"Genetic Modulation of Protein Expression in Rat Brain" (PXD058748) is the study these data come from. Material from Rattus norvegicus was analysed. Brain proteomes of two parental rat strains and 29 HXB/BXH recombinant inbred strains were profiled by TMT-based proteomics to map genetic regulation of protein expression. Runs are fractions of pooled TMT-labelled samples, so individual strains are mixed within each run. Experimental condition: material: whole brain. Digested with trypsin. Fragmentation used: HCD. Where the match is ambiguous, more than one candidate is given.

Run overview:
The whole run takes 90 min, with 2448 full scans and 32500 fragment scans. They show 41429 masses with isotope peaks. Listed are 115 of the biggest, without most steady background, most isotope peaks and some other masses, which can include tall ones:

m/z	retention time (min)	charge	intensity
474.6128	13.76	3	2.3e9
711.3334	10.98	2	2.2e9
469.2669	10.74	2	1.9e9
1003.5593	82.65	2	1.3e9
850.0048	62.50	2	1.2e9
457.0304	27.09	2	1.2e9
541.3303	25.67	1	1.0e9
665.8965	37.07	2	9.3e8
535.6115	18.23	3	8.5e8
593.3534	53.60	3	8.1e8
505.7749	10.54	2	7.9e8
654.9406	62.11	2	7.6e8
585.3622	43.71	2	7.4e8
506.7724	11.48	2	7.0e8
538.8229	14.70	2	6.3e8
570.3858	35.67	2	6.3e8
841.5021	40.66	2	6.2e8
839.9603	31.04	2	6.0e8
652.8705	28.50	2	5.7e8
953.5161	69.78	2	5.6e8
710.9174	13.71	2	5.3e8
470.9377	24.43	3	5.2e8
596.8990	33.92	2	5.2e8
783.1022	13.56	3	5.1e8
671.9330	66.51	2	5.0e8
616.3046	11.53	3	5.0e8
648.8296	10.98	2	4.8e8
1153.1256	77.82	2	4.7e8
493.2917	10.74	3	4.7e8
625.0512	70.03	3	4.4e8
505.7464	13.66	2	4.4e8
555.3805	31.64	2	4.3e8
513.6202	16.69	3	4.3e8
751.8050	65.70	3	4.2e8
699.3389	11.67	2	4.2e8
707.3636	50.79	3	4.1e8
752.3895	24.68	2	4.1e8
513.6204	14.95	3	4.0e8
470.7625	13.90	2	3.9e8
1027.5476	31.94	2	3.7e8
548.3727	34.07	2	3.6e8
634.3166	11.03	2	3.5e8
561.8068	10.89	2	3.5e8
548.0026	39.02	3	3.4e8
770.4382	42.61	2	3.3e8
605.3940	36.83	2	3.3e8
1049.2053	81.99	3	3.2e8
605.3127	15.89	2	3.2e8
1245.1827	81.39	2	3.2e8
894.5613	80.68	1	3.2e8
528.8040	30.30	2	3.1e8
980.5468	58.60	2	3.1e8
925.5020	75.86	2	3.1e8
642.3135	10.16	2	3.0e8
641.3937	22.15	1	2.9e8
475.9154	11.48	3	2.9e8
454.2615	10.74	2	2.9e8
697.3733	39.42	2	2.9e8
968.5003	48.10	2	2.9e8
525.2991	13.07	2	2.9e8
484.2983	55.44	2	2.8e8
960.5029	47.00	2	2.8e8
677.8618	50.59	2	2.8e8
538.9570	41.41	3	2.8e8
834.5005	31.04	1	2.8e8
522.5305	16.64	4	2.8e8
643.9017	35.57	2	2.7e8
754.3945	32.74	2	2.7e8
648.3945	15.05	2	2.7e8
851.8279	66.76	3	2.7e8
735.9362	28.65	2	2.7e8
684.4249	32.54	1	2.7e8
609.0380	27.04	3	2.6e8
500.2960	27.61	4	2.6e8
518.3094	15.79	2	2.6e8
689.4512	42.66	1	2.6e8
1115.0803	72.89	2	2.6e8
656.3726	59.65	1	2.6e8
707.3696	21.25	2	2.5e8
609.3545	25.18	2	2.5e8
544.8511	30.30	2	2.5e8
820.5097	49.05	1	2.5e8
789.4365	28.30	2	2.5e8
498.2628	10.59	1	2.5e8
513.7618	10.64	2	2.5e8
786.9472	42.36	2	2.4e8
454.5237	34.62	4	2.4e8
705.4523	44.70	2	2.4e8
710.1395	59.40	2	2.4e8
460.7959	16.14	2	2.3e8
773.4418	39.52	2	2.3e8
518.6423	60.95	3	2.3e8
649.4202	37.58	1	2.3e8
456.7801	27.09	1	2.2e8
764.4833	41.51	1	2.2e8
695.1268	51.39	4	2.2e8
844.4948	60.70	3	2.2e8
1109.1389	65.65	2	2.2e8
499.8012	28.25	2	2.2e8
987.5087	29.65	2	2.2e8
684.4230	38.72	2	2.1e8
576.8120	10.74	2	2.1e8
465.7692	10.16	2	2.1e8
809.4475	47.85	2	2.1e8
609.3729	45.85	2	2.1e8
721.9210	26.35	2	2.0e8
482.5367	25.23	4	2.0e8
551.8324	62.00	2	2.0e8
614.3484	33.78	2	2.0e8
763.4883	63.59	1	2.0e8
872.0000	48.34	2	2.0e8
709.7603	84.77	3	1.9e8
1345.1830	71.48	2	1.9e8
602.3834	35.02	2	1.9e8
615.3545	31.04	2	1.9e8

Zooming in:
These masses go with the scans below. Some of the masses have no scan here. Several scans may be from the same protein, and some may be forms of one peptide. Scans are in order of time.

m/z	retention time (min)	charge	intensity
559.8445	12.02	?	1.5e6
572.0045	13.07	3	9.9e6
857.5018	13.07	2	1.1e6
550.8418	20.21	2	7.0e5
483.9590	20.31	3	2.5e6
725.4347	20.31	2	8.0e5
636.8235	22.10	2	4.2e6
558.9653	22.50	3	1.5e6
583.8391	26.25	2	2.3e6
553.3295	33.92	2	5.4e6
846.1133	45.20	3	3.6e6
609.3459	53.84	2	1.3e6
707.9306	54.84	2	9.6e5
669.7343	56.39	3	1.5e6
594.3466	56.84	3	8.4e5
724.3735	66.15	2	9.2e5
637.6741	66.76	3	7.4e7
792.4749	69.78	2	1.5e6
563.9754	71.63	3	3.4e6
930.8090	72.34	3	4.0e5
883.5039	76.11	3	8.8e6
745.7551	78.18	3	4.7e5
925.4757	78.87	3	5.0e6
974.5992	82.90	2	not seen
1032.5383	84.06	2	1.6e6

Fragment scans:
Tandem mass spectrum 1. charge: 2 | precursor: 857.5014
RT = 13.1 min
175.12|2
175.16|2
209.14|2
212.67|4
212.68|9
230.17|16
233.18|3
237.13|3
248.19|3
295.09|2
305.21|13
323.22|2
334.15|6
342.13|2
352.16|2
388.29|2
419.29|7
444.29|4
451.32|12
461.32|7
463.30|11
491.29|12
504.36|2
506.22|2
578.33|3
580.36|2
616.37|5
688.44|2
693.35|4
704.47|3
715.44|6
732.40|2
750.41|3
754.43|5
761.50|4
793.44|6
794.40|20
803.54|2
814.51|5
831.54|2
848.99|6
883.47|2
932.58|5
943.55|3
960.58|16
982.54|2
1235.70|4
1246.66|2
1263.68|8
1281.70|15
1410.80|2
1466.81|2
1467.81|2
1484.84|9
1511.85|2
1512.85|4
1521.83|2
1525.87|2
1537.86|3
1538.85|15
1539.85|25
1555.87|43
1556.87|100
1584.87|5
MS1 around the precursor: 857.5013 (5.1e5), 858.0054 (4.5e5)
Assignments: 451.32 -> y1 | 580.36 -> y2 | 754.43 -> y4 | 883.47 -> y5 | 982.54 -> y6 | 461.32 -> b1 | 831.54 -> b5 | 960.58 -> b6 | 1263.68 -> b9 | 616.37 -> b3-NH3 | 715.44 -> b4-NH3 | 814.51 -> b5-NH3 | 943.55 -> b6-NH3 | 1246.66 -> b9-NH3 | 504.36 -> a2 | 803.54 -> a5 | 932.58 -> a6 | 1235.70 -> a9 | 848.99 -> precursor-NH3++ | 305.21 -> cleaved tag
Ranked matches:
#1 (tmtpro)-RATVVESSEK(tmtpro), almost certain
Source protein: 14-3-3 protein gamma (Ywhag, P61983)

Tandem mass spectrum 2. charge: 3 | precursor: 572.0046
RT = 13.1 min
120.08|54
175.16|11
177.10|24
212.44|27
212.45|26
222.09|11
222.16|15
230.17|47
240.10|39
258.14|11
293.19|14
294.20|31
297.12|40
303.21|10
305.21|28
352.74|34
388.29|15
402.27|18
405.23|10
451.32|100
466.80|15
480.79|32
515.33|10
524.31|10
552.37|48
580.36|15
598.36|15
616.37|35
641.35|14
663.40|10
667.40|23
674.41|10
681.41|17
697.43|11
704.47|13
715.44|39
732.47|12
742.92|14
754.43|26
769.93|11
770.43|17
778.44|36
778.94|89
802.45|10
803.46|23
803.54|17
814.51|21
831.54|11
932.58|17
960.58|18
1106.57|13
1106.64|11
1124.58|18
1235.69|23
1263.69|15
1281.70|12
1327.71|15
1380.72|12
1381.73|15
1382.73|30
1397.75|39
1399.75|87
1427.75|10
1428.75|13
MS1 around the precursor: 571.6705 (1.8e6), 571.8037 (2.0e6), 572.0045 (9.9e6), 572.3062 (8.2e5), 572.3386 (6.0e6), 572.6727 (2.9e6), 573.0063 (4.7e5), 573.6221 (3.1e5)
The same neutral mass as scan 1, at another charge and at about the same time. Shared peaks include scan 1's b5, b6, b9, y1, y2 and y4.
Assignments: 451.32 -> y1 | 580.36 -> y2 | 667.40 -> y3 | 754.43 -> y4 | 732.47 -> b4 | 831.54 -> b5 | 960.58 -> b6 | 480.79 -> b6++ | 524.31 -> b7++ | 1263.69 -> b9 | 1235.69 -> y9-H2O | 515.33 -> b2-NH3 | 616.37 -> b3-NH3 | 715.44 -> b4-NH3 | 814.51 -> b5-NH3 | 704.47 -> a4 | 803.54 -> a5 | 932.58 -> a6 | 305.21 -> cleaved tag
Ranked matches:
#1 (tmtpro)-RATVVESSEK(tmtpro), almost certain
Source protein: 14-3-3 protein gamma (Ywhag, P61983)

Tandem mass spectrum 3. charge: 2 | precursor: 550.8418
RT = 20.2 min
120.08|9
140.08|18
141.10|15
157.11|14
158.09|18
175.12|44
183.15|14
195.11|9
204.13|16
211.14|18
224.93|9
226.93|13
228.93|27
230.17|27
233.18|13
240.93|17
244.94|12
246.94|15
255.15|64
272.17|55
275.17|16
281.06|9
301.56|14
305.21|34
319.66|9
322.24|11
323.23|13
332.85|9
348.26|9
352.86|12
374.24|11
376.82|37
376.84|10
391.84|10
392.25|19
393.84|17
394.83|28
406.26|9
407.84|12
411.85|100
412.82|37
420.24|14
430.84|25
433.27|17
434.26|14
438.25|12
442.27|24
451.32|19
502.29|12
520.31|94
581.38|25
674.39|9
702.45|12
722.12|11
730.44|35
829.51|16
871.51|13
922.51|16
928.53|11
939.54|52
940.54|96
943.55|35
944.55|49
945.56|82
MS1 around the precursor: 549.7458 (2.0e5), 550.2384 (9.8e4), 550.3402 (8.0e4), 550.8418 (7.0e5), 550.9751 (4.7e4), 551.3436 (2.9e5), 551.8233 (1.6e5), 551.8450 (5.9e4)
Assignments: 175.12 -> y1 | 272.17 -> y2 | 581.38 -> y5 | 392.25 -> b1 | 520.31 -> b2 | 730.44 -> b4 | 829.51 -> b5 | 157.11 -> y1-H2O | 158.09 -> y1-NH3 | 255.15 -> y2-NH3 | 502.29 -> b2-H2O | 702.45 -> a4 | 305.21 -> cleaved tag
Ranked matches:
#1 (tmtpro)-SQPLVPR, almost certain
Source protein: Mediator of RNA polymerase II transcription subunit 23 (Med23, Q5EB59)

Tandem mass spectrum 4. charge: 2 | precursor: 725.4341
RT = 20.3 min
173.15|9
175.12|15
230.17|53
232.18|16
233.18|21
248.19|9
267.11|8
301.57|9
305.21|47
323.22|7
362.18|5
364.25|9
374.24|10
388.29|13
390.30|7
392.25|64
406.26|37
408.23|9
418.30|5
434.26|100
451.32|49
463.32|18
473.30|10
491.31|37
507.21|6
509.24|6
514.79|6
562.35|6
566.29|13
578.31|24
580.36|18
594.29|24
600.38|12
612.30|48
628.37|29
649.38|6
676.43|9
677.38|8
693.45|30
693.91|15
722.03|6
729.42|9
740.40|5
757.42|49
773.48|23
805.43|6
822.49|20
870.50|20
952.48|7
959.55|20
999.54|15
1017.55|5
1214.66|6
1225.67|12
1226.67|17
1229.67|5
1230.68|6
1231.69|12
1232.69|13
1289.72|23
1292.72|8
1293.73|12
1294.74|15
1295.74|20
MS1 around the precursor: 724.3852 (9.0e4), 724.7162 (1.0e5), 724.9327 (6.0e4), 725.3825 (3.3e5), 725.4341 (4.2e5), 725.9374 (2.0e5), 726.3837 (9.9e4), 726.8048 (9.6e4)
Assignments: 451.32 -> y1 | 580.36 -> y2 | 693.45 -> y3 | 822.49 -> y4 | 959.55 -> y5 | 392.25 -> b1 | 491.31 -> b2 | 628.37 -> b3 | 757.42 -> b4 | 870.50 -> b5 | 999.54 -> b6 | 562.35 -> y2-H2O | 473.30 -> b2-H2O | 364.25 -> a1 | 463.32 -> a2 | 600.38 -> a3 | 729.42 -> a4 | 509.24 -> int(HELE) | 305.21 -> cleaved tag
Ranked matches:
#1 (tmtpro)-SVHELEK(tmtpro), almost certain
Source protein: Myosin-9 (Myh9, Q62812)

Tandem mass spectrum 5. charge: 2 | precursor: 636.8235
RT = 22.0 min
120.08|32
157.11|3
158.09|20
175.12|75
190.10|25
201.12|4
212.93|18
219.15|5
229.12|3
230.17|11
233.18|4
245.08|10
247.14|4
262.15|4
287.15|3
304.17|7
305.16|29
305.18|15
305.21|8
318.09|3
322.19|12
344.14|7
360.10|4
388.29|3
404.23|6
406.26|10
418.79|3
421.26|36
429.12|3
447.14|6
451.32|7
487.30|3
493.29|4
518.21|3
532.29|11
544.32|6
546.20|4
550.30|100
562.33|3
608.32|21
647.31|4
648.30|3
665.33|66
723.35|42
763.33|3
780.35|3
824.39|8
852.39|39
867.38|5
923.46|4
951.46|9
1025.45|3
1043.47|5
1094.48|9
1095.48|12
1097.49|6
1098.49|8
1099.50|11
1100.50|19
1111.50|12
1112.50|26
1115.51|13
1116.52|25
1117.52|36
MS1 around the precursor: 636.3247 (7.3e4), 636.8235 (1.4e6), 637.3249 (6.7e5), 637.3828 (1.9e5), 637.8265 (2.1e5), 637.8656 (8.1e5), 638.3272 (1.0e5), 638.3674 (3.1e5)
Assignments: 175.12 -> y1 | 322.19 -> y2 | 421.26 -> y3 | 550.30 -> y4 | 665.33 -> y5 | 780.35 -> y6 | 867.38 -> y7 | 406.26 -> b1 | 493.29 -> b2 | 608.32 -> b3 | 723.35 -> b4 | 852.39 -> b5 | 951.46 -> b6 | 157.11 -> y1-H2O | 158.09 -> y1-NH3 | 304.17 -> y2-H2O | 305.16 -> y2-NH3 | 404.23 -> y3-NH3 | 532.29 -> y4-H2O | 647.31 -> y5-H2O | 648.30 -> y5-NH3 | 763.33 -> y6-NH3 | 824.39 -> a5 | 923.46 -> a6 | 201.12 -> int(EV-CO) | 219.15 -> int(VF-CO) | 229.12 -> int(EV) | 245.08 -> int(DE) | 247.14 -> int(VF) | 318.09 -> int(SDD) | 344.14 -> int(DEV) | 360.10 -> int(DDE) | 447.14 -> int(SDDE) | 120.08 -> immonium F | 305.21 -> cleaved tag
Ranked matches:
#1 (tmtpro)-TSDDEVFR, almost certain
Source protein: Carboxypeptidase D (Cpd, Q9JHW1)

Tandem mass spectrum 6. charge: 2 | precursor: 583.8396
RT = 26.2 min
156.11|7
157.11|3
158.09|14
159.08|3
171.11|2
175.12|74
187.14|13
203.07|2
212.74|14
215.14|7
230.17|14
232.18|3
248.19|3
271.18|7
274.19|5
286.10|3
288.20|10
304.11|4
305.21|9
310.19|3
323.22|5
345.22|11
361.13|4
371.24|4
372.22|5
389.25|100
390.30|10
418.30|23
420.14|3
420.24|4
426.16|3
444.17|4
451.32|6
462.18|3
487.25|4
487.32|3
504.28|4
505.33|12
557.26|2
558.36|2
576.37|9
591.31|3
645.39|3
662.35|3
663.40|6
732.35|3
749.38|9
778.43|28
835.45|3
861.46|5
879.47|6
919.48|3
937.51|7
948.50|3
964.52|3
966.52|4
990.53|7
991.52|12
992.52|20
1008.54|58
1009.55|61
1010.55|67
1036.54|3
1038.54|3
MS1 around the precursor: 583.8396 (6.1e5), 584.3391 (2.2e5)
Assignments: 175.12 -> y1 | 288.20 -> y2 | 389.25 -> y3 | 504.28 -> y4 | 591.31 -> y5 | 662.35 -> y6 | 749.38 -> y7 | 418.30 -> b1 | 505.33 -> b2 | 576.37 -> b3 | 663.40 -> b4 | 778.43 -> b5 | 879.47 -> b6 | 157.11 -> y1-H2O | 158.09 -> y1-NH3 | 271.18 -> y2-NH3 | 371.24 -> y3-H2O | 372.22 -> y3-NH3 | 487.25 -> y4-NH3 | 732.35 -> y7-NH3 | 487.32 -> b2-H2O | 558.36 -> b3-H2O | 645.39 -> b4-H2O | 861.46 -> b6-H2O | 390.30 -> a1 | 159.08 -> int(SA) | 187.14 -> int(TL-CO) | 203.07 -> int(SD) | 215.14 -> int(TL) | 286.10 -> int(SDT-H2O) | 304.11 -> int(SDT) | 361.13 -> int(SASD) | 305.21 -> cleaved tag
Ranked matches:
#1 (tmtpro)-LSASDTLR, almost certain
Source protein: Alpha-ketoglutarate dehydrogenase subunit 4 (Kgd4, A0A8I6GIV1)

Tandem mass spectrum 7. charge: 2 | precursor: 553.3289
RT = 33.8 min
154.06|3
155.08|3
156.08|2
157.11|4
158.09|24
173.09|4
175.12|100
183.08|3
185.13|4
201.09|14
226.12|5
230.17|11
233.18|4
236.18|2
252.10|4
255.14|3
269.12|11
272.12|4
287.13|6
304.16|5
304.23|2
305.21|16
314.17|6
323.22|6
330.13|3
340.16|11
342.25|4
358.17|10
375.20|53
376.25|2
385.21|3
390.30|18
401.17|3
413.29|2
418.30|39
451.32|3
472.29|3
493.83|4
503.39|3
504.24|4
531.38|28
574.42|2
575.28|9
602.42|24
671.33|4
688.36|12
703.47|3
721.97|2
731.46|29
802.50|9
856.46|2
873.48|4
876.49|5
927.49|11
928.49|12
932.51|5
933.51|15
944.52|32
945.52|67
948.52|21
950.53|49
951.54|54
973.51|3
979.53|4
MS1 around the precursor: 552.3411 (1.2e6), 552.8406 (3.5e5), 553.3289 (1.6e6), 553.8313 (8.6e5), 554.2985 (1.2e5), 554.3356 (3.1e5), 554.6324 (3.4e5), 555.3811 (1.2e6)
Assignments: 175.12 -> y1 | 304.16 -> y2 | 375.20 -> y3 | 504.24 -> y4 | 575.28 -> y5 | 688.36 -> y6 | 418.30 -> b1 | 531.38 -> b2 | 602.42 -> b3 | 731.46 -> b4 | 802.50 -> b5 | 157.11 -> y1-H2O | 158.09 -> y1-NH3 | 287.13 -> y2-NH3 | 358.17 -> y3-NH3 | 671.33 -> y6-NH3 | 390.30 -> a1 | 503.39 -> a2 | 574.42 -> a3 | 703.47 -> a4 | 173.09 -> int(AE-CO) | 183.08 -> int(AE-H2O) | 185.13 -> int(LA) | 201.09 -> int(AE) | 272.12 -> int(AEA) | 314.17 -> int(LAE) | 330.13 -> int(EAE) | 385.21 -> int(LAEA) | 401.17 -> int(AEAE) | 305.21 -> cleaved tag
Ranked matches:
#1 (tmtpro)-LLAEAER, highly likely
#2 (tmtpro)-ILAEAER, less likely
I/L variants: identical fragment masses.
Source protein: Alpha-soluble NSF attachment protein (Napa, P54921)

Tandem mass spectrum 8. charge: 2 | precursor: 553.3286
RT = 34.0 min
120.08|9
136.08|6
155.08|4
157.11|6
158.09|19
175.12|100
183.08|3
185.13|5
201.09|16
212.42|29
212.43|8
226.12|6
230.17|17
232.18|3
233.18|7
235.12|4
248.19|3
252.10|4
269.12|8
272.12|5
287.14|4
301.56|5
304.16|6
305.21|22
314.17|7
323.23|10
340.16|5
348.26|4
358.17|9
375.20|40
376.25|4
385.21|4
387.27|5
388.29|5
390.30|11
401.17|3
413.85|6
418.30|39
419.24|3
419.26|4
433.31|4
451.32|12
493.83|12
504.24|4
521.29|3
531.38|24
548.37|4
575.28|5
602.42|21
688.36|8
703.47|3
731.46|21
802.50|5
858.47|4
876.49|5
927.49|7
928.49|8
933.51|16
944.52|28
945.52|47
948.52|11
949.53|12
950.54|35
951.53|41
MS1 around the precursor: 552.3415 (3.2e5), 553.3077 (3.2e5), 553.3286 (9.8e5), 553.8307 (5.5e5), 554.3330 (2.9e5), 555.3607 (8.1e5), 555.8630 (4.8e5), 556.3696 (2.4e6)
The same precursor as scan 7 and at about the same time. Shared peaks include that scan's b4, b5, y1, y2, y3, y4, y5 and y6.
Assignments: 175.12 -> y1 | 304.16 -> y2 | 375.20 -> y3 | 504.24 -> y4 | 575.28 -> y5 | 688.36 -> y6 | 418.30 -> b1 | 531.38 -> b2 | 602.42 -> b3 | 731.46 -> b4 | 802.50 -> b5 | 157.11 -> y1-H2O | 158.09 -> y1-NH3 | 287.14 -> y2-NH3 | 358.17 -> y3-NH3 | 390.30 -> a1 | 703.47 -> a4 | 272.12 -> int(AEA) | 314.17 -> int(LAE) | 385.21 -> int(LAEA) | 401.17 -> int(AEAE) | 305.21 -> cleaved tag
Ranked matches:
#1 (tmtpro)-LLAEAER, highly likely
#2 (tmtpro)-ILAEAER, less likely
I/L variants: identical fragment masses.
Source protein: Alpha-soluble NSF attachment protein (Napa, P54921)

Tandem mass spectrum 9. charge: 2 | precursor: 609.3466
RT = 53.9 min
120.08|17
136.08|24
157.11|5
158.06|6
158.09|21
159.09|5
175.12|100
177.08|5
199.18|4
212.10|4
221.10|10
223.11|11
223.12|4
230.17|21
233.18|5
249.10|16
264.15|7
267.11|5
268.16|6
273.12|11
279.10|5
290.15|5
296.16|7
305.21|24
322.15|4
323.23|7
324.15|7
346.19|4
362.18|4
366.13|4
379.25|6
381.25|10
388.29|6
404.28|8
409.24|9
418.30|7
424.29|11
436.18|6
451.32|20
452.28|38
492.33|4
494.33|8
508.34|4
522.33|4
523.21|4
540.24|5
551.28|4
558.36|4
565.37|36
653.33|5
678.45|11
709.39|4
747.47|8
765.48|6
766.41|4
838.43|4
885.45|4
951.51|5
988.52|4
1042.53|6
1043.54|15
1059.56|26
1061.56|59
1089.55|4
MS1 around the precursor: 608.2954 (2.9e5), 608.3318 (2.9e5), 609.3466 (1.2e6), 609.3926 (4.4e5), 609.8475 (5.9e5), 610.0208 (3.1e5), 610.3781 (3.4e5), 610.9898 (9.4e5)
Assignments: 175.12 -> y1 | 290.15 -> y2 | 540.24 -> y4 | 653.33 -> y5 | 766.41 -> y6 | 452.28 -> b1 | 565.37 -> b2 | 678.45 -> b3 | 765.48 -> b4 | 157.11 -> y1-H2O | 158.09 -> y1-NH3 | 273.12 -> y2-NH3 | 436.18 -> y3-NH3 | 523.21 -> y4-NH3 | 747.47 -> b4-H2O | 424.29 -> a1 | 279.10 -> int(YD) | 366.13 -> int(SYD) | 120.08 -> immonium F | 136.08 -> immonium Y | 305.21 -> cleaved tag
Ranked matches:
#1 (tmtpro)-FLISYDR, almost certain
Source protein: Phosphatidylinositol 5-phosphate 4-kinase type-2 gamma (Pip4k2c, O88370)

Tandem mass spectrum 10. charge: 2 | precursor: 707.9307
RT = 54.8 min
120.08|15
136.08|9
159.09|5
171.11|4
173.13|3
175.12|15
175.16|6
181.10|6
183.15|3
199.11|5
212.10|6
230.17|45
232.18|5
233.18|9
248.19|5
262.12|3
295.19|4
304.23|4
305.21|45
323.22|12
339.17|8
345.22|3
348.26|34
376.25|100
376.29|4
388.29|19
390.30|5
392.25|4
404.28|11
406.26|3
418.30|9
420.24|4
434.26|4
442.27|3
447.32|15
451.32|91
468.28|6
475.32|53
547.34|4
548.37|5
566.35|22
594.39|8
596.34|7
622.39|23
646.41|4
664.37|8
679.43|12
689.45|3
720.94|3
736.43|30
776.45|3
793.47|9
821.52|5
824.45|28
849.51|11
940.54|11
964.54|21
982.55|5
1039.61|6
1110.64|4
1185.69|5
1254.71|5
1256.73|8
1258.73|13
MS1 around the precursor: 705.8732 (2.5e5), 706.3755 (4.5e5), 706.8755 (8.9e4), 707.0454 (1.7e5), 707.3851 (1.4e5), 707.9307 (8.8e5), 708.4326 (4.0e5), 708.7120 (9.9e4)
Assignments: 451.32 -> y1 | 566.35 -> y2 | 679.43 -> y3 | 793.47 -> y4 | 940.54 -> y5 | 1039.61 -> y6 | 376.25 -> b1 | 475.32 -> b2 | 622.39 -> b3 | 736.43 -> b4 | 849.51 -> b5 | 964.54 -> b6 | 776.45 -> y4-NH3 | 348.26 -> a1 | 447.32 -> a2 | 594.39 -> a3 | 821.52 -> a5 | 262.12 -> int(FN) | 120.08 -> immonium F | 305.21 -> cleaved tag
Ranked matches:
#1 (tmtpro)-AVFNLDK(tmtpro), almost certain
Source protein: Na(+)/citrate cotransporter (Slc13a5, Q8CJ44)

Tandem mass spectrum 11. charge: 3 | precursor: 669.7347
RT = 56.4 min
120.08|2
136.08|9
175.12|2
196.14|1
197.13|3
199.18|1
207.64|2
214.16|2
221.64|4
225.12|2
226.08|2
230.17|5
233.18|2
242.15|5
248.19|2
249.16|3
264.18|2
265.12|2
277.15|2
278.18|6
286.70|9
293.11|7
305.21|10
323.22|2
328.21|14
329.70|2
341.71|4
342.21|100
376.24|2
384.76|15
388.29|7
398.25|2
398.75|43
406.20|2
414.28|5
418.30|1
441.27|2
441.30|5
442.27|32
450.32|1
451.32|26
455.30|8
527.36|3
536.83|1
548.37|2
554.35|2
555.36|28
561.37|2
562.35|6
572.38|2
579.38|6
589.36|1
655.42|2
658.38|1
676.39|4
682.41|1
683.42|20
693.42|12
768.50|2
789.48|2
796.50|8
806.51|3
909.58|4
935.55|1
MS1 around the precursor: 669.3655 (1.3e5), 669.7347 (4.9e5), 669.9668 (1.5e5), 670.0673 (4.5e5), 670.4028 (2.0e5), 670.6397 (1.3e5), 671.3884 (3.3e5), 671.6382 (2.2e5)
Assignments: 451.32 -> y1 | 579.38 -> y2 | 693.42 -> y3 | 806.51 -> y4 | 935.55 -> y5 | 442.27 -> b1 | 221.64 -> b1++ | 555.36 -> b2 | 278.18 -> b2++ | 683.42 -> b3 | 342.21 -> b3++ | 796.50 -> b4 | 398.75 -> b4++ | 909.58 -> b5 | 455.30 -> b5++ | 536.83 -> b6++ | 561.37 -> y2-H2O | 562.35 -> y2-NH3 | 676.39 -> y3-NH3 | 789.48 -> y4-NH3 | 414.28 -> a1 | 527.36 -> a2 | 655.42 -> a3 | 768.50 -> a4 | 214.16 -> int(LQ-CO) | 242.15 -> int(LQ) | 249.16 -> int(IY-CO) | 265.12 -> int(YE-CO) | 277.15 -> int(IY) | 293.11 -> int(YE) | 406.20 -> int(IYE) | 136.08 -> immonium Y | 305.21 -> cleaved tag
Ranked matches:
#1 (tmtpro)-HLQIIYEINQK(tmtpro), almost certain
Source protein: Glycogen phosphorylase, liver form (Pygl, P09811)

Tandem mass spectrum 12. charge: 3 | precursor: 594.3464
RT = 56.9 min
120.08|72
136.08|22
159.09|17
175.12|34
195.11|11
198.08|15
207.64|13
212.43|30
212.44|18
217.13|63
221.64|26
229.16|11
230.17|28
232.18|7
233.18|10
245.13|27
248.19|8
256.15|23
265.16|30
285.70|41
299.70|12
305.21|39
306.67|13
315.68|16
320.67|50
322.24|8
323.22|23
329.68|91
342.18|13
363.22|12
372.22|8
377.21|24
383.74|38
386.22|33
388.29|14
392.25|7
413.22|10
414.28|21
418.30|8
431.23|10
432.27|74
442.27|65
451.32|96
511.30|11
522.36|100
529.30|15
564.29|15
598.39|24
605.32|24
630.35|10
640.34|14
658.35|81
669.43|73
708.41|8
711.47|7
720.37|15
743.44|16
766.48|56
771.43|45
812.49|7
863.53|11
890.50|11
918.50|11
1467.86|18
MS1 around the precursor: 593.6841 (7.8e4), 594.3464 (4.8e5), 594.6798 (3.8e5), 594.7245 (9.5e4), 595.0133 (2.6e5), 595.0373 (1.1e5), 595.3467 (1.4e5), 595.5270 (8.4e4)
Assignments: 451.32 -> y1 | 522.36 -> y2 | 669.43 -> y3 | 766.48 -> y4 | 383.74 -> y4++ | 863.53 -> y5 | 432.27 -> y5++ | 442.27 -> b1 | 221.64 -> b1++ | 529.30 -> b2 | 265.16 -> b2++ | 658.35 -> b3 | 329.68 -> b3++ | 771.43 -> b4 | 386.22 -> b4++ | 918.50 -> b5 | 511.30 -> b2-H2O | 256.15 -> b2-H2O++ | 640.34 -> b3-H2O | 320.67 -> b3-H2O++ | 377.21 -> b4-H2O++ | 414.28 -> a1 | 743.44 -> a4 | 890.50 -> a5 | 195.11 -> int(PP) | 217.13 -> int(FP-CO) | 245.13 -> int(FP) | 342.18 -> int(FPP) | 413.22 -> int(PPFA) | 120.08 -> immonium F | 305.21 -> cleaved tag
Ranked matches:
#1 (tmtpro)-HSELFPPFAK(tmtpro), almost certain
Source protein: Ribosomal protein S6 kinase delta-1 (Rps6kc1, A0A0G2KB60)

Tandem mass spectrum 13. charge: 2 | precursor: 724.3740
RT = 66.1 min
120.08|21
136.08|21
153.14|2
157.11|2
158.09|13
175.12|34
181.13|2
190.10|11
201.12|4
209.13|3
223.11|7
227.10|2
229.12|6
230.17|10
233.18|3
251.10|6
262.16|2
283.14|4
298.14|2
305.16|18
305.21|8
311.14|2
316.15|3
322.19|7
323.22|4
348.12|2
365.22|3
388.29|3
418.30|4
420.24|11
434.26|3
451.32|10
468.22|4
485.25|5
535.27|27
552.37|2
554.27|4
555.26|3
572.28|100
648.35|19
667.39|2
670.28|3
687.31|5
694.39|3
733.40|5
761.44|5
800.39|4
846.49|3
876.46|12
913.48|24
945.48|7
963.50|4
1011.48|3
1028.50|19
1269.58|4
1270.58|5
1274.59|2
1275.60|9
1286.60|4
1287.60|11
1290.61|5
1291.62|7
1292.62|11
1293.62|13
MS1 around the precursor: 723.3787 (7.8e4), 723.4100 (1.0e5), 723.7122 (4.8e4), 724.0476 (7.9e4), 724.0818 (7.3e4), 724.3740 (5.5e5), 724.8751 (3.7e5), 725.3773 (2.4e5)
Assignments: 175.12 -> y1 | 322.19 -> y2 | 485.25 -> y3 | 572.28 -> y4 | 687.31 -> y5 | 800.39 -> y6 | 913.48 -> y7 | 1028.50 -> y8 | 420.24 -> b1 | 535.27 -> b2 | 648.35 -> b3 | 761.44 -> b4 | 876.46 -> b5 | 963.50 -> b6 | 157.11 -> y1-H2O | 158.09 -> y1-NH3 | 305.16 -> y2-NH3 | 468.22 -> y3-NH3 | 554.27 -> y4-H2O | 555.26 -> y4-NH3 | 670.28 -> y5-NH3 | 1011.48 -> y8-NH3 | 945.48 -> b6-H2O | 201.12 -> int(DL-CO) | 223.11 -> int(SY-CO) | 229.12 -> int(DL) | 251.10 -> int(SY) | 283.14 -> int(YF-CO) | 298.14 -> int(LDS-H2O) | 311.14 -> int(YF) | 316.15 -> int(LDS) | 120.08 -> immonium F | 136.08 -> immonium Y | 305.21 -> cleaved tag
Ranked matches:
#1 (tmtpro)-DDLLDSYFR, about even
#2 (tmtpro)-DDLLSDYFR, less likely
Two adjacent residues could be the other way round.

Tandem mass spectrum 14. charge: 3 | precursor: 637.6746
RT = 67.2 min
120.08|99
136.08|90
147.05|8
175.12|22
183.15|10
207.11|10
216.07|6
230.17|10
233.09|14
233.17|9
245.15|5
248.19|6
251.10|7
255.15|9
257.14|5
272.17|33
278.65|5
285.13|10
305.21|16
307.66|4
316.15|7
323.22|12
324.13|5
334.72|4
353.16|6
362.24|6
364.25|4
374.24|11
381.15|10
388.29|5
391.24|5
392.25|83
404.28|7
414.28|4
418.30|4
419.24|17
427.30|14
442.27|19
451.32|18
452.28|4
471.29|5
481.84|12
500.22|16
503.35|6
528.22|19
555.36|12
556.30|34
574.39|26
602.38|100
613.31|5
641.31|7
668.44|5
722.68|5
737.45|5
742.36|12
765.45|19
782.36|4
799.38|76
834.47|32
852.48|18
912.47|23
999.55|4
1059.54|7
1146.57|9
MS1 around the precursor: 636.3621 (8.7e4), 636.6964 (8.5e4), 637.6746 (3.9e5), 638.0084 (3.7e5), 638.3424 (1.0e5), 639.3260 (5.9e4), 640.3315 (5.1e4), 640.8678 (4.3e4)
Assignments: 175.12 -> y1 | 272.17 -> y2 | 419.24 -> y3 | 556.30 -> y4 | 278.65 -> y4++ | 742.36 -> y6 | 799.38 -> y7 | 912.47 -> y8 | 1059.54 -> y9 | 1146.57 -> y10 | 392.25 -> b1 | 602.38 -> b3 | 765.45 -> b4 | 852.48 -> b5 | 999.55 -> b6 | 255.15 -> y2-NH3 | 782.36 -> y7-NH3 | 471.29 -> b2-H2O | 834.47 -> b5-H2O | 364.25 -> a1 | 574.39 -> a3 | 737.45 -> a4 | 233.09 -> int(YS-H2O) | 251.10 -> int(YS) | 257.14 -> int(HF-CO) | 285.13 -> int(HF) | 324.13 -> int(GEH) | 381.15 -> int(GGEH) | 120.08 -> immonium F | 136.08 -> immonium Y | 305.21 -> cleaved tag
Ranked matches:
#1 (tmtpro)-SPIYSFIGGEHFPR, almost certain
Source protein: Tyrosine-protein phosphatase non-receptor type substrate 1 (Sirpa, P97710)

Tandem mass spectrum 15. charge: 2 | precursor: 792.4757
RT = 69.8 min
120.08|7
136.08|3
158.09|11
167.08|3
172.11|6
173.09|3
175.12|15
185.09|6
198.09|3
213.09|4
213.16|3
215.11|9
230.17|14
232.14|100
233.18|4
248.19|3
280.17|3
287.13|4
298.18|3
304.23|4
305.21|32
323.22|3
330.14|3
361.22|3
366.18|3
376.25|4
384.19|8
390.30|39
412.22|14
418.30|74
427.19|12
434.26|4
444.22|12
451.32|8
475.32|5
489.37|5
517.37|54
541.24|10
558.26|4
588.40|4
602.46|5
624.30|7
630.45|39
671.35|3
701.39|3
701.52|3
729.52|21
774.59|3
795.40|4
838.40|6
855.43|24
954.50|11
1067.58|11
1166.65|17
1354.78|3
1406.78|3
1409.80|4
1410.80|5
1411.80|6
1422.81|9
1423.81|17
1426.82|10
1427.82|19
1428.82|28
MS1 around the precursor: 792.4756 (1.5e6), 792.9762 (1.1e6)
Assignments: 175.12 -> y1 | 232.14 -> y2 | 444.22 -> y4 | 558.26 -> y5 | 671.35 -> y6 | 855.43 -> y8 | 954.50 -> y9 | 1067.58 -> y10 | 1166.65 -> y11 | 418.30 -> b1 | 517.37 -> b2 | 630.45 -> b3 | 729.52 -> b4 | 158.09 -> y1-NH3 | 215.11 -> y2-NH3 | 330.14 -> y3-NH3 | 427.19 -> y4-NH3 | 541.24 -> y5-NH3 | 838.40 -> y8-NH3 | 390.30 -> a1 | 489.37 -> a2 | 602.46 -> a3 | 701.52 -> a4 | 167.08 -> int(PS-H2O) | 185.09 -> int(PS) | 213.09 -> int(PD) | 213.16 -> int(VI) | 280.17 -> int(PSL-H2O) | 298.18 -> int(PSL) | 412.22 -> int(PSLN) | 624.30 -> int(PSLNPD) | 305.21 -> cleaved tag
Ranked matches:
#1 (tmtpro)-IVIVPSLNPDGR, almost certain
Source protein: Carboxypeptidase D (Cpd, Q9JHW1)

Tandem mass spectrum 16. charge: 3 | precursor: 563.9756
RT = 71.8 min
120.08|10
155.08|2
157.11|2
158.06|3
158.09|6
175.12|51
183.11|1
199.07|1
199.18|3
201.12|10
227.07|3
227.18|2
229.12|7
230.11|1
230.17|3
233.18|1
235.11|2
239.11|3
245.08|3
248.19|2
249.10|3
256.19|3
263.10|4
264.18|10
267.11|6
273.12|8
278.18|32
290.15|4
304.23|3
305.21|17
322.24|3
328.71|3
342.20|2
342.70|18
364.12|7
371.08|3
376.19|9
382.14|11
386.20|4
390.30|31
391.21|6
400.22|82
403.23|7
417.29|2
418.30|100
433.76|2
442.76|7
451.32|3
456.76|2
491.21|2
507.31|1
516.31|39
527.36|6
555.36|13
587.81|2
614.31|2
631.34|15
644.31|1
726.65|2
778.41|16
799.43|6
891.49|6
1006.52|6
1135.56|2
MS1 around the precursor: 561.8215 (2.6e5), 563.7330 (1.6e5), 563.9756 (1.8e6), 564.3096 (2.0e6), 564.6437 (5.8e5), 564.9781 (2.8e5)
Assignments: 175.12 -> y1 | 290.15 -> y2 | 403.23 -> y3 | 516.31 -> y4 | 631.34 -> y5 | 778.41 -> y6 | 891.49 -> y7 | 1006.52 -> y8 | 1135.56 -> y9 | 418.30 -> b1 | 555.36 -> b2 | 278.18 -> b2++ | 342.70 -> b3++ | 799.43 -> b4 | 400.22 -> b4++ | 456.76 -> b5++ | 587.81 -> b7++ | 157.11 -> y1-H2O | 158.09 -> y1-NH3 | 273.12 -> y2-NH3 | 386.20 -> y3-NH3 | 614.31 -> y5-NH3 | 391.21 -> b4-H2O++ | 390.30 -> a1 | 527.36 -> a2 | 199.18 -> int(II-CO) | 201.12 -> int(DI-CO) | 227.07 -> int(ED-H2O) | 227.18 -> int(II) | 229.12 -> int(DI) | 235.11 -> int(FD-CO) | 239.11 -> int(HE-CO) | 245.08 -> int(ED) | 249.10 -> int(HE-H2O) | 263.10 -> int(FD) | 267.11 -> int(HE) | 342.20 -> int(DII) | 364.12 -> int(HED-H2O) | 376.19 -> int(DIF) | 382.14 -> int(HED) | 491.21 -> int(DIFD) | 120.08 -> immonium F | 305.21 -> cleaved tag
Ranked matches:
#1 (tmtpro)-IHEDIFDIIDR, almost certain
Source protein: Tubulin gamma-1 chain (Tubg1, P83888)

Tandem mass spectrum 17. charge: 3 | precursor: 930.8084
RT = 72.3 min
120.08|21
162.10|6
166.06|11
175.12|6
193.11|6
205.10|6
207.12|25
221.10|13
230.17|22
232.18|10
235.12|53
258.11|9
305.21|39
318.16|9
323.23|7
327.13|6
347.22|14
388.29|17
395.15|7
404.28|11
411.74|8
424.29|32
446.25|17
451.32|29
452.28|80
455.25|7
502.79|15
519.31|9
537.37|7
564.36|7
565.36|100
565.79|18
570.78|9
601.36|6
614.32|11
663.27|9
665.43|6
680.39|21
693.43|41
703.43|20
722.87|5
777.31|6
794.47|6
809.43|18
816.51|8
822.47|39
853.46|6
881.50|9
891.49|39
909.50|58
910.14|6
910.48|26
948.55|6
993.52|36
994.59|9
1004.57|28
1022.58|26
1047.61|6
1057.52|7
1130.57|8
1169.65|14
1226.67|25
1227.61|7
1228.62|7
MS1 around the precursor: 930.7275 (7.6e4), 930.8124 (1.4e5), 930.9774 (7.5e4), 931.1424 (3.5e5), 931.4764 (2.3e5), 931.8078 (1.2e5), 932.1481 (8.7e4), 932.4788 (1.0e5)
Assignments: 451.32 -> y1 | 680.39 -> y3 | 809.43 -> y4 | 910.48 -> y5 | 1057.52 -> y6 | 452.28 -> b1 | 565.36 -> b2 | 693.43 -> b3 | 822.47 -> b4 | 909.50 -> b5 | 1022.58 -> b6 | 1169.65 -> b7 | 1226.67 -> b8 | 993.52 -> y6-CH4SO | 1130.57 -> y7-CH4SO | 891.49 -> b5-H2O | 1004.57 -> b6-H2O | 424.29 -> a1 | 537.37 -> a2 | 665.43 -> a3 | 794.47 -> a4 | 881.50 -> a5 | 994.59 -> a6 | 205.10 -> int(FG) | 207.12 -> int(PH-CO) | 235.12 -> int(PH) | 258.11 -> int(QE) | 395.15 -> int(C(cam)PH) | 120.08 -> immonium F | 305.21 -> cleaved tag
Ranked matches:
#1 (tmtpro)-FIQESIFGLC(cam)PHM(ox)TEDNK(tmtpro), almost certain
Source protein: Protein disulfide-isomerase A3 (Pdia3, P11598)

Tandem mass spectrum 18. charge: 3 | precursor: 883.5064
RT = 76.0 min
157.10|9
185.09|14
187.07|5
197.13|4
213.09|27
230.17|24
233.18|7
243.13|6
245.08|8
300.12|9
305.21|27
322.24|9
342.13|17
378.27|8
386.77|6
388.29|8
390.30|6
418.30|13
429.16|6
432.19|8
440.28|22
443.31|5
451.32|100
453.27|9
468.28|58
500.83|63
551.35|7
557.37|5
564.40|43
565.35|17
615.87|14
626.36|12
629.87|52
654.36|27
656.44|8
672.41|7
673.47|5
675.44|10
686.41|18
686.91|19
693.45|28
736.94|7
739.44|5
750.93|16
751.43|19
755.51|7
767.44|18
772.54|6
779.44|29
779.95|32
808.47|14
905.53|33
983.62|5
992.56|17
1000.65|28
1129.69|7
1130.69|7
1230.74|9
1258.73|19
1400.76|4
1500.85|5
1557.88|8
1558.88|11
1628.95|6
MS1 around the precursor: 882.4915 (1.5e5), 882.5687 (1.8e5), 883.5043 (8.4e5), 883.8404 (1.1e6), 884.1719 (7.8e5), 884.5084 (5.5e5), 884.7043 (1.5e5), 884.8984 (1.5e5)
Assignments: 451.32 -> y1 | 564.40 -> y2 | 693.45 -> y3 | 808.47 -> y4 | 905.53 -> y5 | 453.27 -> y5++ | 992.56 -> y6 | 673.47 -> b3 | 772.54 -> b4 | 386.77 -> b4++ | 443.31 -> b5++ | 1000.65 -> b6 | 500.83 -> b6++ | 1129.69 -> b7 | 565.35 -> b7++ | 1258.73 -> b8 | 629.87 -> b8++ | 686.41 -> b9++ | 1500.85 -> b10 | 750.93 -> b10++ | 1557.88 -> b11 | 779.44 -> b11++ | 675.44 -> y3-H2O | 557.37 -> b2-NH3 | 656.44 -> b3-NH3 | 755.51 -> b4-NH3 | 983.62 -> b6-NH3 | 1230.74 -> a8 | 157.10 -> int(GV) | 185.09 -> int(SP) | 187.07 -> int(EG) | 213.09 -> int(PD) | 243.13 -> int(EL) | 245.08 -> int(DE) | 300.12 -> int(SPD) | 342.13 -> int(PDE) | 429.16 -> int(SPDE) | 305.21 -> cleaved tag | 686.91 -> b9++ iso1 | 751.43 -> b10++ iso1 | 779.95 -> b11++ iso1 | 1130.69 -> b7 iso1 | 1558.88 -> b11 iso1
Ranked matches:
#1 (tmtpro)-RLVVLDEELEGVSPDELK(tmtpro), almost certain
Source protein: Glia maturation factor beta (Gmfb, Q63228)

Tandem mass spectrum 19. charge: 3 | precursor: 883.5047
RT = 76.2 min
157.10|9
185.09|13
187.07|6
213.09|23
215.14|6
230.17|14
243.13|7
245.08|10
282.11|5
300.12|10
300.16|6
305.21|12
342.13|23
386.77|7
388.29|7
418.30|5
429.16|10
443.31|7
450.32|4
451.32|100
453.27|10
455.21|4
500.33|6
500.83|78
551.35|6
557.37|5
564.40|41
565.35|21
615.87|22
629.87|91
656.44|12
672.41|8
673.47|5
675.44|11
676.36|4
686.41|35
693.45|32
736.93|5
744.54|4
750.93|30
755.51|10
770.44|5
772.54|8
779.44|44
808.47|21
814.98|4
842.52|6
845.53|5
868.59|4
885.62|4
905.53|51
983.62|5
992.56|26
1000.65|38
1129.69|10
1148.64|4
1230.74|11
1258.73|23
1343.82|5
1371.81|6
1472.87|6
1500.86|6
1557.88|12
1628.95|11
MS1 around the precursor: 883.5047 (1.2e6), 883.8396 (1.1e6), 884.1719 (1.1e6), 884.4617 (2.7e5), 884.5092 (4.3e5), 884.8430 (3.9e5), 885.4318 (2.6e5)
The same precursor as scan 18 and at about the same time. Recurring here: scan 18's b11++, y1, y2, y3, y4, y5, y5++ and y6.
Assignments: 451.32 -> y1 | 564.40 -> y2 | 693.45 -> y3 | 808.47 -> y4 | 905.53 -> y5 | 453.27 -> y5++ | 992.56 -> y6 | 1148.64 -> y8 | 673.47 -> b3 | 772.54 -> b4 | 386.77 -> b4++ | 885.62 -> b5 | 443.31 -> b5++ | 1000.65 -> b6 | 500.83 -> b6++ | 1129.69 -> b7 | 565.35 -> b7++ | 1258.73 -> b8 | 629.87 -> b8++ | 1371.81 -> b9 | 686.41 -> b9++ | 1500.86 -> b10 | 750.93 -> b10++ | 1557.88 -> b11 | 779.44 -> b11++ | 675.44 -> y3-H2O | 557.37 -> b2-NH3 | 656.44 -> b3-NH3 | 755.51 -> b4-NH3 | 868.59 -> b5-NH3 | 983.62 -> b6-NH3 | 770.44 -> b11-H2O++ | 744.54 -> a4 | 1230.74 -> a8 | 1343.82 -> a9 | 1472.87 -> a10 | 157.10 -> int(GV) | 185.09 -> int(SP) | 187.07 -> int(EG) | 213.09 -> int(PD) | 215.14 -> int(EL-CO) | 243.13 -> int(EL) | 245.08 -> int(DE) | 282.11 -> int(SPD-H2O) | 300.12 -> int(SPD) | 300.16 -> int(LEG) | 342.13 -> int(PDE) | 429.16 -> int(SPDE) | 455.21 -> int(PDEL) | 305.21 -> cleaved tag
Ranked matches:
#1 (tmtpro)-RLVVLDEELEGVSPDELK(tmtpro), almost certain
Source protein: Glia maturation factor beta (Gmfb, Q63228)

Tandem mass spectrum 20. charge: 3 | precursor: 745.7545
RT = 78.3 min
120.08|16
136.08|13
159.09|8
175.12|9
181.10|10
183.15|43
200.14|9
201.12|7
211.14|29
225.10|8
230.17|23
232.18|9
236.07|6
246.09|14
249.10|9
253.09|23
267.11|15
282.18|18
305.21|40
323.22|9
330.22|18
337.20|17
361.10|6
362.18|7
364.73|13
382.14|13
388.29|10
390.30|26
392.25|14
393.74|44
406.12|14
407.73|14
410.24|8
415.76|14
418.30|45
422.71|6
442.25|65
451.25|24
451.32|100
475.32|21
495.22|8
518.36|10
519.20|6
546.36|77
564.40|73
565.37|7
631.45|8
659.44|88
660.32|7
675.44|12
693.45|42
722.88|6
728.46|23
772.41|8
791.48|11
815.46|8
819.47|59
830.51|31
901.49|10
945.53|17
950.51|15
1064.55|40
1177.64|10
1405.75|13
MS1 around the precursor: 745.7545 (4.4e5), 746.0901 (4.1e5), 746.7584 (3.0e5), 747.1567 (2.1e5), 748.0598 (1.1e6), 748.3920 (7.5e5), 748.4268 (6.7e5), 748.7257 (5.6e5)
Assignments: 451.32 -> y1 | 564.40 -> y2 | 693.45 -> y3 | 830.51 -> y4 | 415.76 -> y4++ | 945.53 -> y5 | 418.30 -> b1 | 475.32 -> b2 | 546.36 -> b3 | 659.44 -> b4 | 819.47 -> b5 | 950.51 -> b6 | 1064.55 -> b7 | 1177.64 -> b8 | 1405.75 -> b10 | 675.44 -> y3-H2O | 390.30 -> a1 | 518.36 -> a3 | 631.45 -> a4 | 791.48 -> a5 | 225.10 -> int(DH-CO) | 246.09 -> int(MN) | 249.10 -> int(HE-H2O) | 253.09 -> int(DH) | 267.11 -> int(HE) | 382.14 -> int(DHE) | 406.12 -> int(C(cam)MN) | 495.22 -> int(IDHE) | 519.20 -> int(LC(cam)MN) | 305.21 -> cleaved tag
Ranked matches:
#1 (tmtpro)-IGALC(cam)MNIIDHELK(tmtpro), almost certain
Source protein: Kinesin-associated protein 3 (Kifap3, A0A0G2K0P1)

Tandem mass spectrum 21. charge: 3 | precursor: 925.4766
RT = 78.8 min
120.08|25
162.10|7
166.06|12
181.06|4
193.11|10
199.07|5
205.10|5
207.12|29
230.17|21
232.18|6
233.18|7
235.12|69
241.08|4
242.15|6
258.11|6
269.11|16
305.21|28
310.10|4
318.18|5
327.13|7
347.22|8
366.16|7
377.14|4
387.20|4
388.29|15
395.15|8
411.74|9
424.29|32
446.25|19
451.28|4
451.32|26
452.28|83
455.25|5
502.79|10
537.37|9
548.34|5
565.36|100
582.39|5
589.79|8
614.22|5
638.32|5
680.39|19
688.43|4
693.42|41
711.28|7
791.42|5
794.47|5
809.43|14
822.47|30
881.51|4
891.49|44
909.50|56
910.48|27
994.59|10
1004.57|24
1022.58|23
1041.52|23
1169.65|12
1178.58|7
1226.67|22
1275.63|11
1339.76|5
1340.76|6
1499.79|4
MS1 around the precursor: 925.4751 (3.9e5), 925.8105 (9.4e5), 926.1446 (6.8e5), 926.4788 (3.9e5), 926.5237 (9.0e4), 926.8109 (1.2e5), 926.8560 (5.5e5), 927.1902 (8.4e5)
Compared with scan 17, this peptide measures about 16.00 Da lighter. Recurring here: scan 17's b5, b6, b7, b8, y1, y3, y4 and y5. Moved by the same mass: that scan's y6 to 1041.52.
Assignments: 451.32 -> y1 | 680.39 -> y3 | 809.43 -> y4 | 910.48 -> y5 | 1041.52 -> y6 | 1178.58 -> y7 | 589.79 -> y7++ | 1275.63 -> y8 | 638.32 -> y8++ | 452.28 -> b1 | 565.36 -> b2 | 693.42 -> b3 | 822.47 -> b4 | 909.50 -> b5 | 1022.58 -> b6 | 1169.65 -> b7 | 1226.67 -> b8 | 1339.76 -> b9 | 1499.79 -> b10 | 548.34 -> y2-NH3 | 791.42 -> y4-H2O | 891.49 -> b5-H2O | 1004.57 -> b6-H2O | 424.29 -> a1 | 537.37 -> a2 | 794.47 -> a4 | 881.51 -> a5 | 994.59 -> a6 | 205.10 -> int(FG) | 207.12 -> int(PH-CO) | 235.12 -> int(PH) | 242.15 -> int(IQ) | 258.11 -> int(QE) | 269.11 -> int(HM) | 318.18 -> int(IFG) | 366.16 -> int(PHM) | 395.15 -> int(C(cam)PH) | 711.28 -> int(PHMTED) | 120.08 -> immonium F | 305.21 -> cleaved tag | 1340.76 -> b9 iso1
Ranked matches:
#1 (tmtpro)-FIQESIFGLC(cam)PHMTEDNK(tmtpro), almost certain
Source protein: Protein disulfide-isomerase A3 (Pdia3, P11598)

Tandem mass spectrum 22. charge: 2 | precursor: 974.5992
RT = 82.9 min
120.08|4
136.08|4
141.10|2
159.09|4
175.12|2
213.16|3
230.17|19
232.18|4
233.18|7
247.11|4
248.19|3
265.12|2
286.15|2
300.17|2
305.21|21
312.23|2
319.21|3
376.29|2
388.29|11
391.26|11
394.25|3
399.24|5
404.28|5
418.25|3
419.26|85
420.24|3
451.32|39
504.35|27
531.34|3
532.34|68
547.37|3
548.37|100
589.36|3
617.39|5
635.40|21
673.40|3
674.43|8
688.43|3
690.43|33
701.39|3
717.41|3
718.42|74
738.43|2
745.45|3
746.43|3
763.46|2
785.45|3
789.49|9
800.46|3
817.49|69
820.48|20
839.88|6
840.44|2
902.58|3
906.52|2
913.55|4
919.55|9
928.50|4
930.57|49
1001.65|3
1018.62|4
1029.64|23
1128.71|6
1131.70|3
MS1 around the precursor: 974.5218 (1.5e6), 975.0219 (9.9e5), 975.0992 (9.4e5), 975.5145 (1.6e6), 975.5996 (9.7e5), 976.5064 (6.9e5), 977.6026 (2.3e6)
Assignments: 451.32 -> y1 | 548.37 -> y2 | 635.40 -> y3 | 763.46 -> y4 | 820.48 -> y5 | 919.55 -> y6 | 1018.62 -> y7 | 1131.70 -> y8 | 419.26 -> b1 | 532.34 -> b2 | 718.42 -> b3 | 817.49 -> b4 | 930.57 -> b5 | 1029.64 -> b6 | 1128.71 -> b7 | 617.39 -> y3-H2O | 745.45 -> y4-H2O | 746.43 -> y4-NH3 | 701.39 -> b3-NH3 | 800.46 -> b4-NH3 | 913.55 -> b5-NH3 | 391.26 -> a1 | 504.35 -> a2 | 690.43 -> a3 | 789.49 -> a4 | 902.58 -> a5 | 1001.65 -> a6 | 213.16 -> int(VL) | 286.15 -> int(WV) | 300.17 -> int(LW) | 312.23 -> int(VLV) | 399.24 -> int(LWV) | 159.09 -> immonium W | 305.21 -> cleaved tag
Ranked matches:
#1 (tmtpro)-NLWVLVVGQSPK(tmtpro), almost certain
Source protein: Carboxypeptidase M (Cpm, A6IGT0)

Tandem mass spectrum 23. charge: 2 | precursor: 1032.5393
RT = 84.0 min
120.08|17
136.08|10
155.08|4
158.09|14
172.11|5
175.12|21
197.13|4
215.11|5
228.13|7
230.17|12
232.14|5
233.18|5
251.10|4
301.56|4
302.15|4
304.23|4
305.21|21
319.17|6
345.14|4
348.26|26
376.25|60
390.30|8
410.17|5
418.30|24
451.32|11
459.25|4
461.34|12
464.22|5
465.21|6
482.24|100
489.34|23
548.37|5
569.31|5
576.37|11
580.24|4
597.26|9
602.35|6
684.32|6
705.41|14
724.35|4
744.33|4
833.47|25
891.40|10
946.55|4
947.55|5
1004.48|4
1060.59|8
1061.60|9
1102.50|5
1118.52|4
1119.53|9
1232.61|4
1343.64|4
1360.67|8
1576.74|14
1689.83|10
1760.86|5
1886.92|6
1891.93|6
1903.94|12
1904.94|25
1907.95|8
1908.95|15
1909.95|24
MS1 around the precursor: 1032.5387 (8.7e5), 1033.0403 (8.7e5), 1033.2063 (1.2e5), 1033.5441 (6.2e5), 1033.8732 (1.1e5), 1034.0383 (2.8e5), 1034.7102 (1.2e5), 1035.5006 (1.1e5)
Assignments: 175.12 -> y1 | 232.14 -> y2 | 319.17 -> y3 | 482.24 -> y4 | 597.26 -> y5 | 744.33 -> y6 | 891.40 -> y7 | 1004.48 -> y8 | 1118.52 -> y9 | 376.25 -> b1 | 489.34 -> b2 | 576.37 -> b3 | 705.41 -> b4 | 833.47 -> b5 | 946.55 -> b6 | 1060.59 -> b7 | 158.09 -> y1-NH3 | 215.11 -> y2-NH3 | 302.15 -> y3-NH3 | 464.22 -> y4-H2O | 465.21 -> y4-NH3 | 580.24 -> y5-NH3 | 348.26 -> a1 | 461.34 -> a2 | 548.37 -> a3 | 228.13 -> int(IN) | 251.10 -> int(YS) | 345.14 -> int(SEQ) | 410.17 -> int(FFD) | 120.08 -> immonium F | 136.08 -> immonium Y | 305.21 -> cleaved tag | 1061.60 -> b7 iso1
Ranked matches:
#1 (tmtpro)-ALSEQINIFFDYSGR, almost certain
Source protein: Cytoplasmic dynein 1 intermediate chain 2 (Dync1i2, Q62871)

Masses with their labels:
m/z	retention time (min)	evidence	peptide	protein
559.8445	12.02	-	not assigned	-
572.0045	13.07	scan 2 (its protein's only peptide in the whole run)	(tmtpro)-RATVVESSEK(tmtpro)	Ywhag (rests on one peptide)
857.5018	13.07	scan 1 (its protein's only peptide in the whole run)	(tmtpro)-RATVVESSEK(tmtpro)	Ywhag (rests on one peptide)
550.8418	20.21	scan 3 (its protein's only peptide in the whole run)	(tmtpro)-SQPLVPR	Med23 (rests on one peptide)
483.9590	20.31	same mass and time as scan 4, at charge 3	(tmtpro)-SVHELEK(tmtpro)	Myh9
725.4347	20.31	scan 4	(tmtpro)-SVHELEK(tmtpro)	Myh9
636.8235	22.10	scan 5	(tmtpro)-TSDDEVFR	Cpd
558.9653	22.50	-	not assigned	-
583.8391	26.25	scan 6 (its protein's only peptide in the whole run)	(tmtpro)-LSASDTLR	Kgd4 (rests on one peptide)
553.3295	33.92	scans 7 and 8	(tmtpro)-LLAEAER	Napa
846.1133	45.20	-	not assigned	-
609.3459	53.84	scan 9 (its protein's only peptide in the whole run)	(tmtpro)-FLISYDR	Pip4k2c (rests on one peptide)
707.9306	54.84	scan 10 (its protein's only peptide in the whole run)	(tmtpro)-AVFNLDK(tmtpro)	Slc13a5 (rests on one peptide)
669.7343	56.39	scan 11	(tmtpro)-HLQIIYEINQK(tmtpro)	Pygl
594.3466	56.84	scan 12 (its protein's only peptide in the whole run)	(tmtpro)-HSELFPPFAK(tmtpro)	Rps6kc1 (rests on one peptide)
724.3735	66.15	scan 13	(tmtpro)-DDLLDSYFR (uncertain)	-
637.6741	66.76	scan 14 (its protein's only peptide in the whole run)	(tmtpro)-SPIYSFIGGEHFPR	Sirpa (rests on one peptide)
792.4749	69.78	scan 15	(tmtpro)-IVIVPSLNPDGR	Cpd
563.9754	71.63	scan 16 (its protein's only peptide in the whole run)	(tmtpro)-IHEDIFDIIDR	Tubg1 (rests on one peptide)
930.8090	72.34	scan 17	(tmtpro)-FIQESIFGLC(cam)PHM(ox)TEDNK(tmtpro)	Pdia3
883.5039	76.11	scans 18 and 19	(tmtpro)-RLVVLDEELEGVSPDELK(tmtpro)	Gmfb
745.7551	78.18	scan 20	(tmtpro)-IGALC(cam)MNIIDHELK(tmtpro)	Kifap3
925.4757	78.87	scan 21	(tmtpro)-FIQESIFGLC(cam)PHMTEDNK(tmtpro)	Pdia3
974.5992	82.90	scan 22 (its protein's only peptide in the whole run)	(tmtpro)-NLWVLVVGQSPK(tmtpro)	Cpm (rests on one peptide)
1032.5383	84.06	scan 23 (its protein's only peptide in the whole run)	(tmtpro)-ALSEQINIFFDYSGR	Dync1i2 (rests on one peptide)

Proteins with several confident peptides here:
- Scans 5 and 15: 2 peptides of Carboxypeptidase D (Cpd, Q9JHW1). These scans cover residues 282-289 and 1028-1039 of its 1378 residues.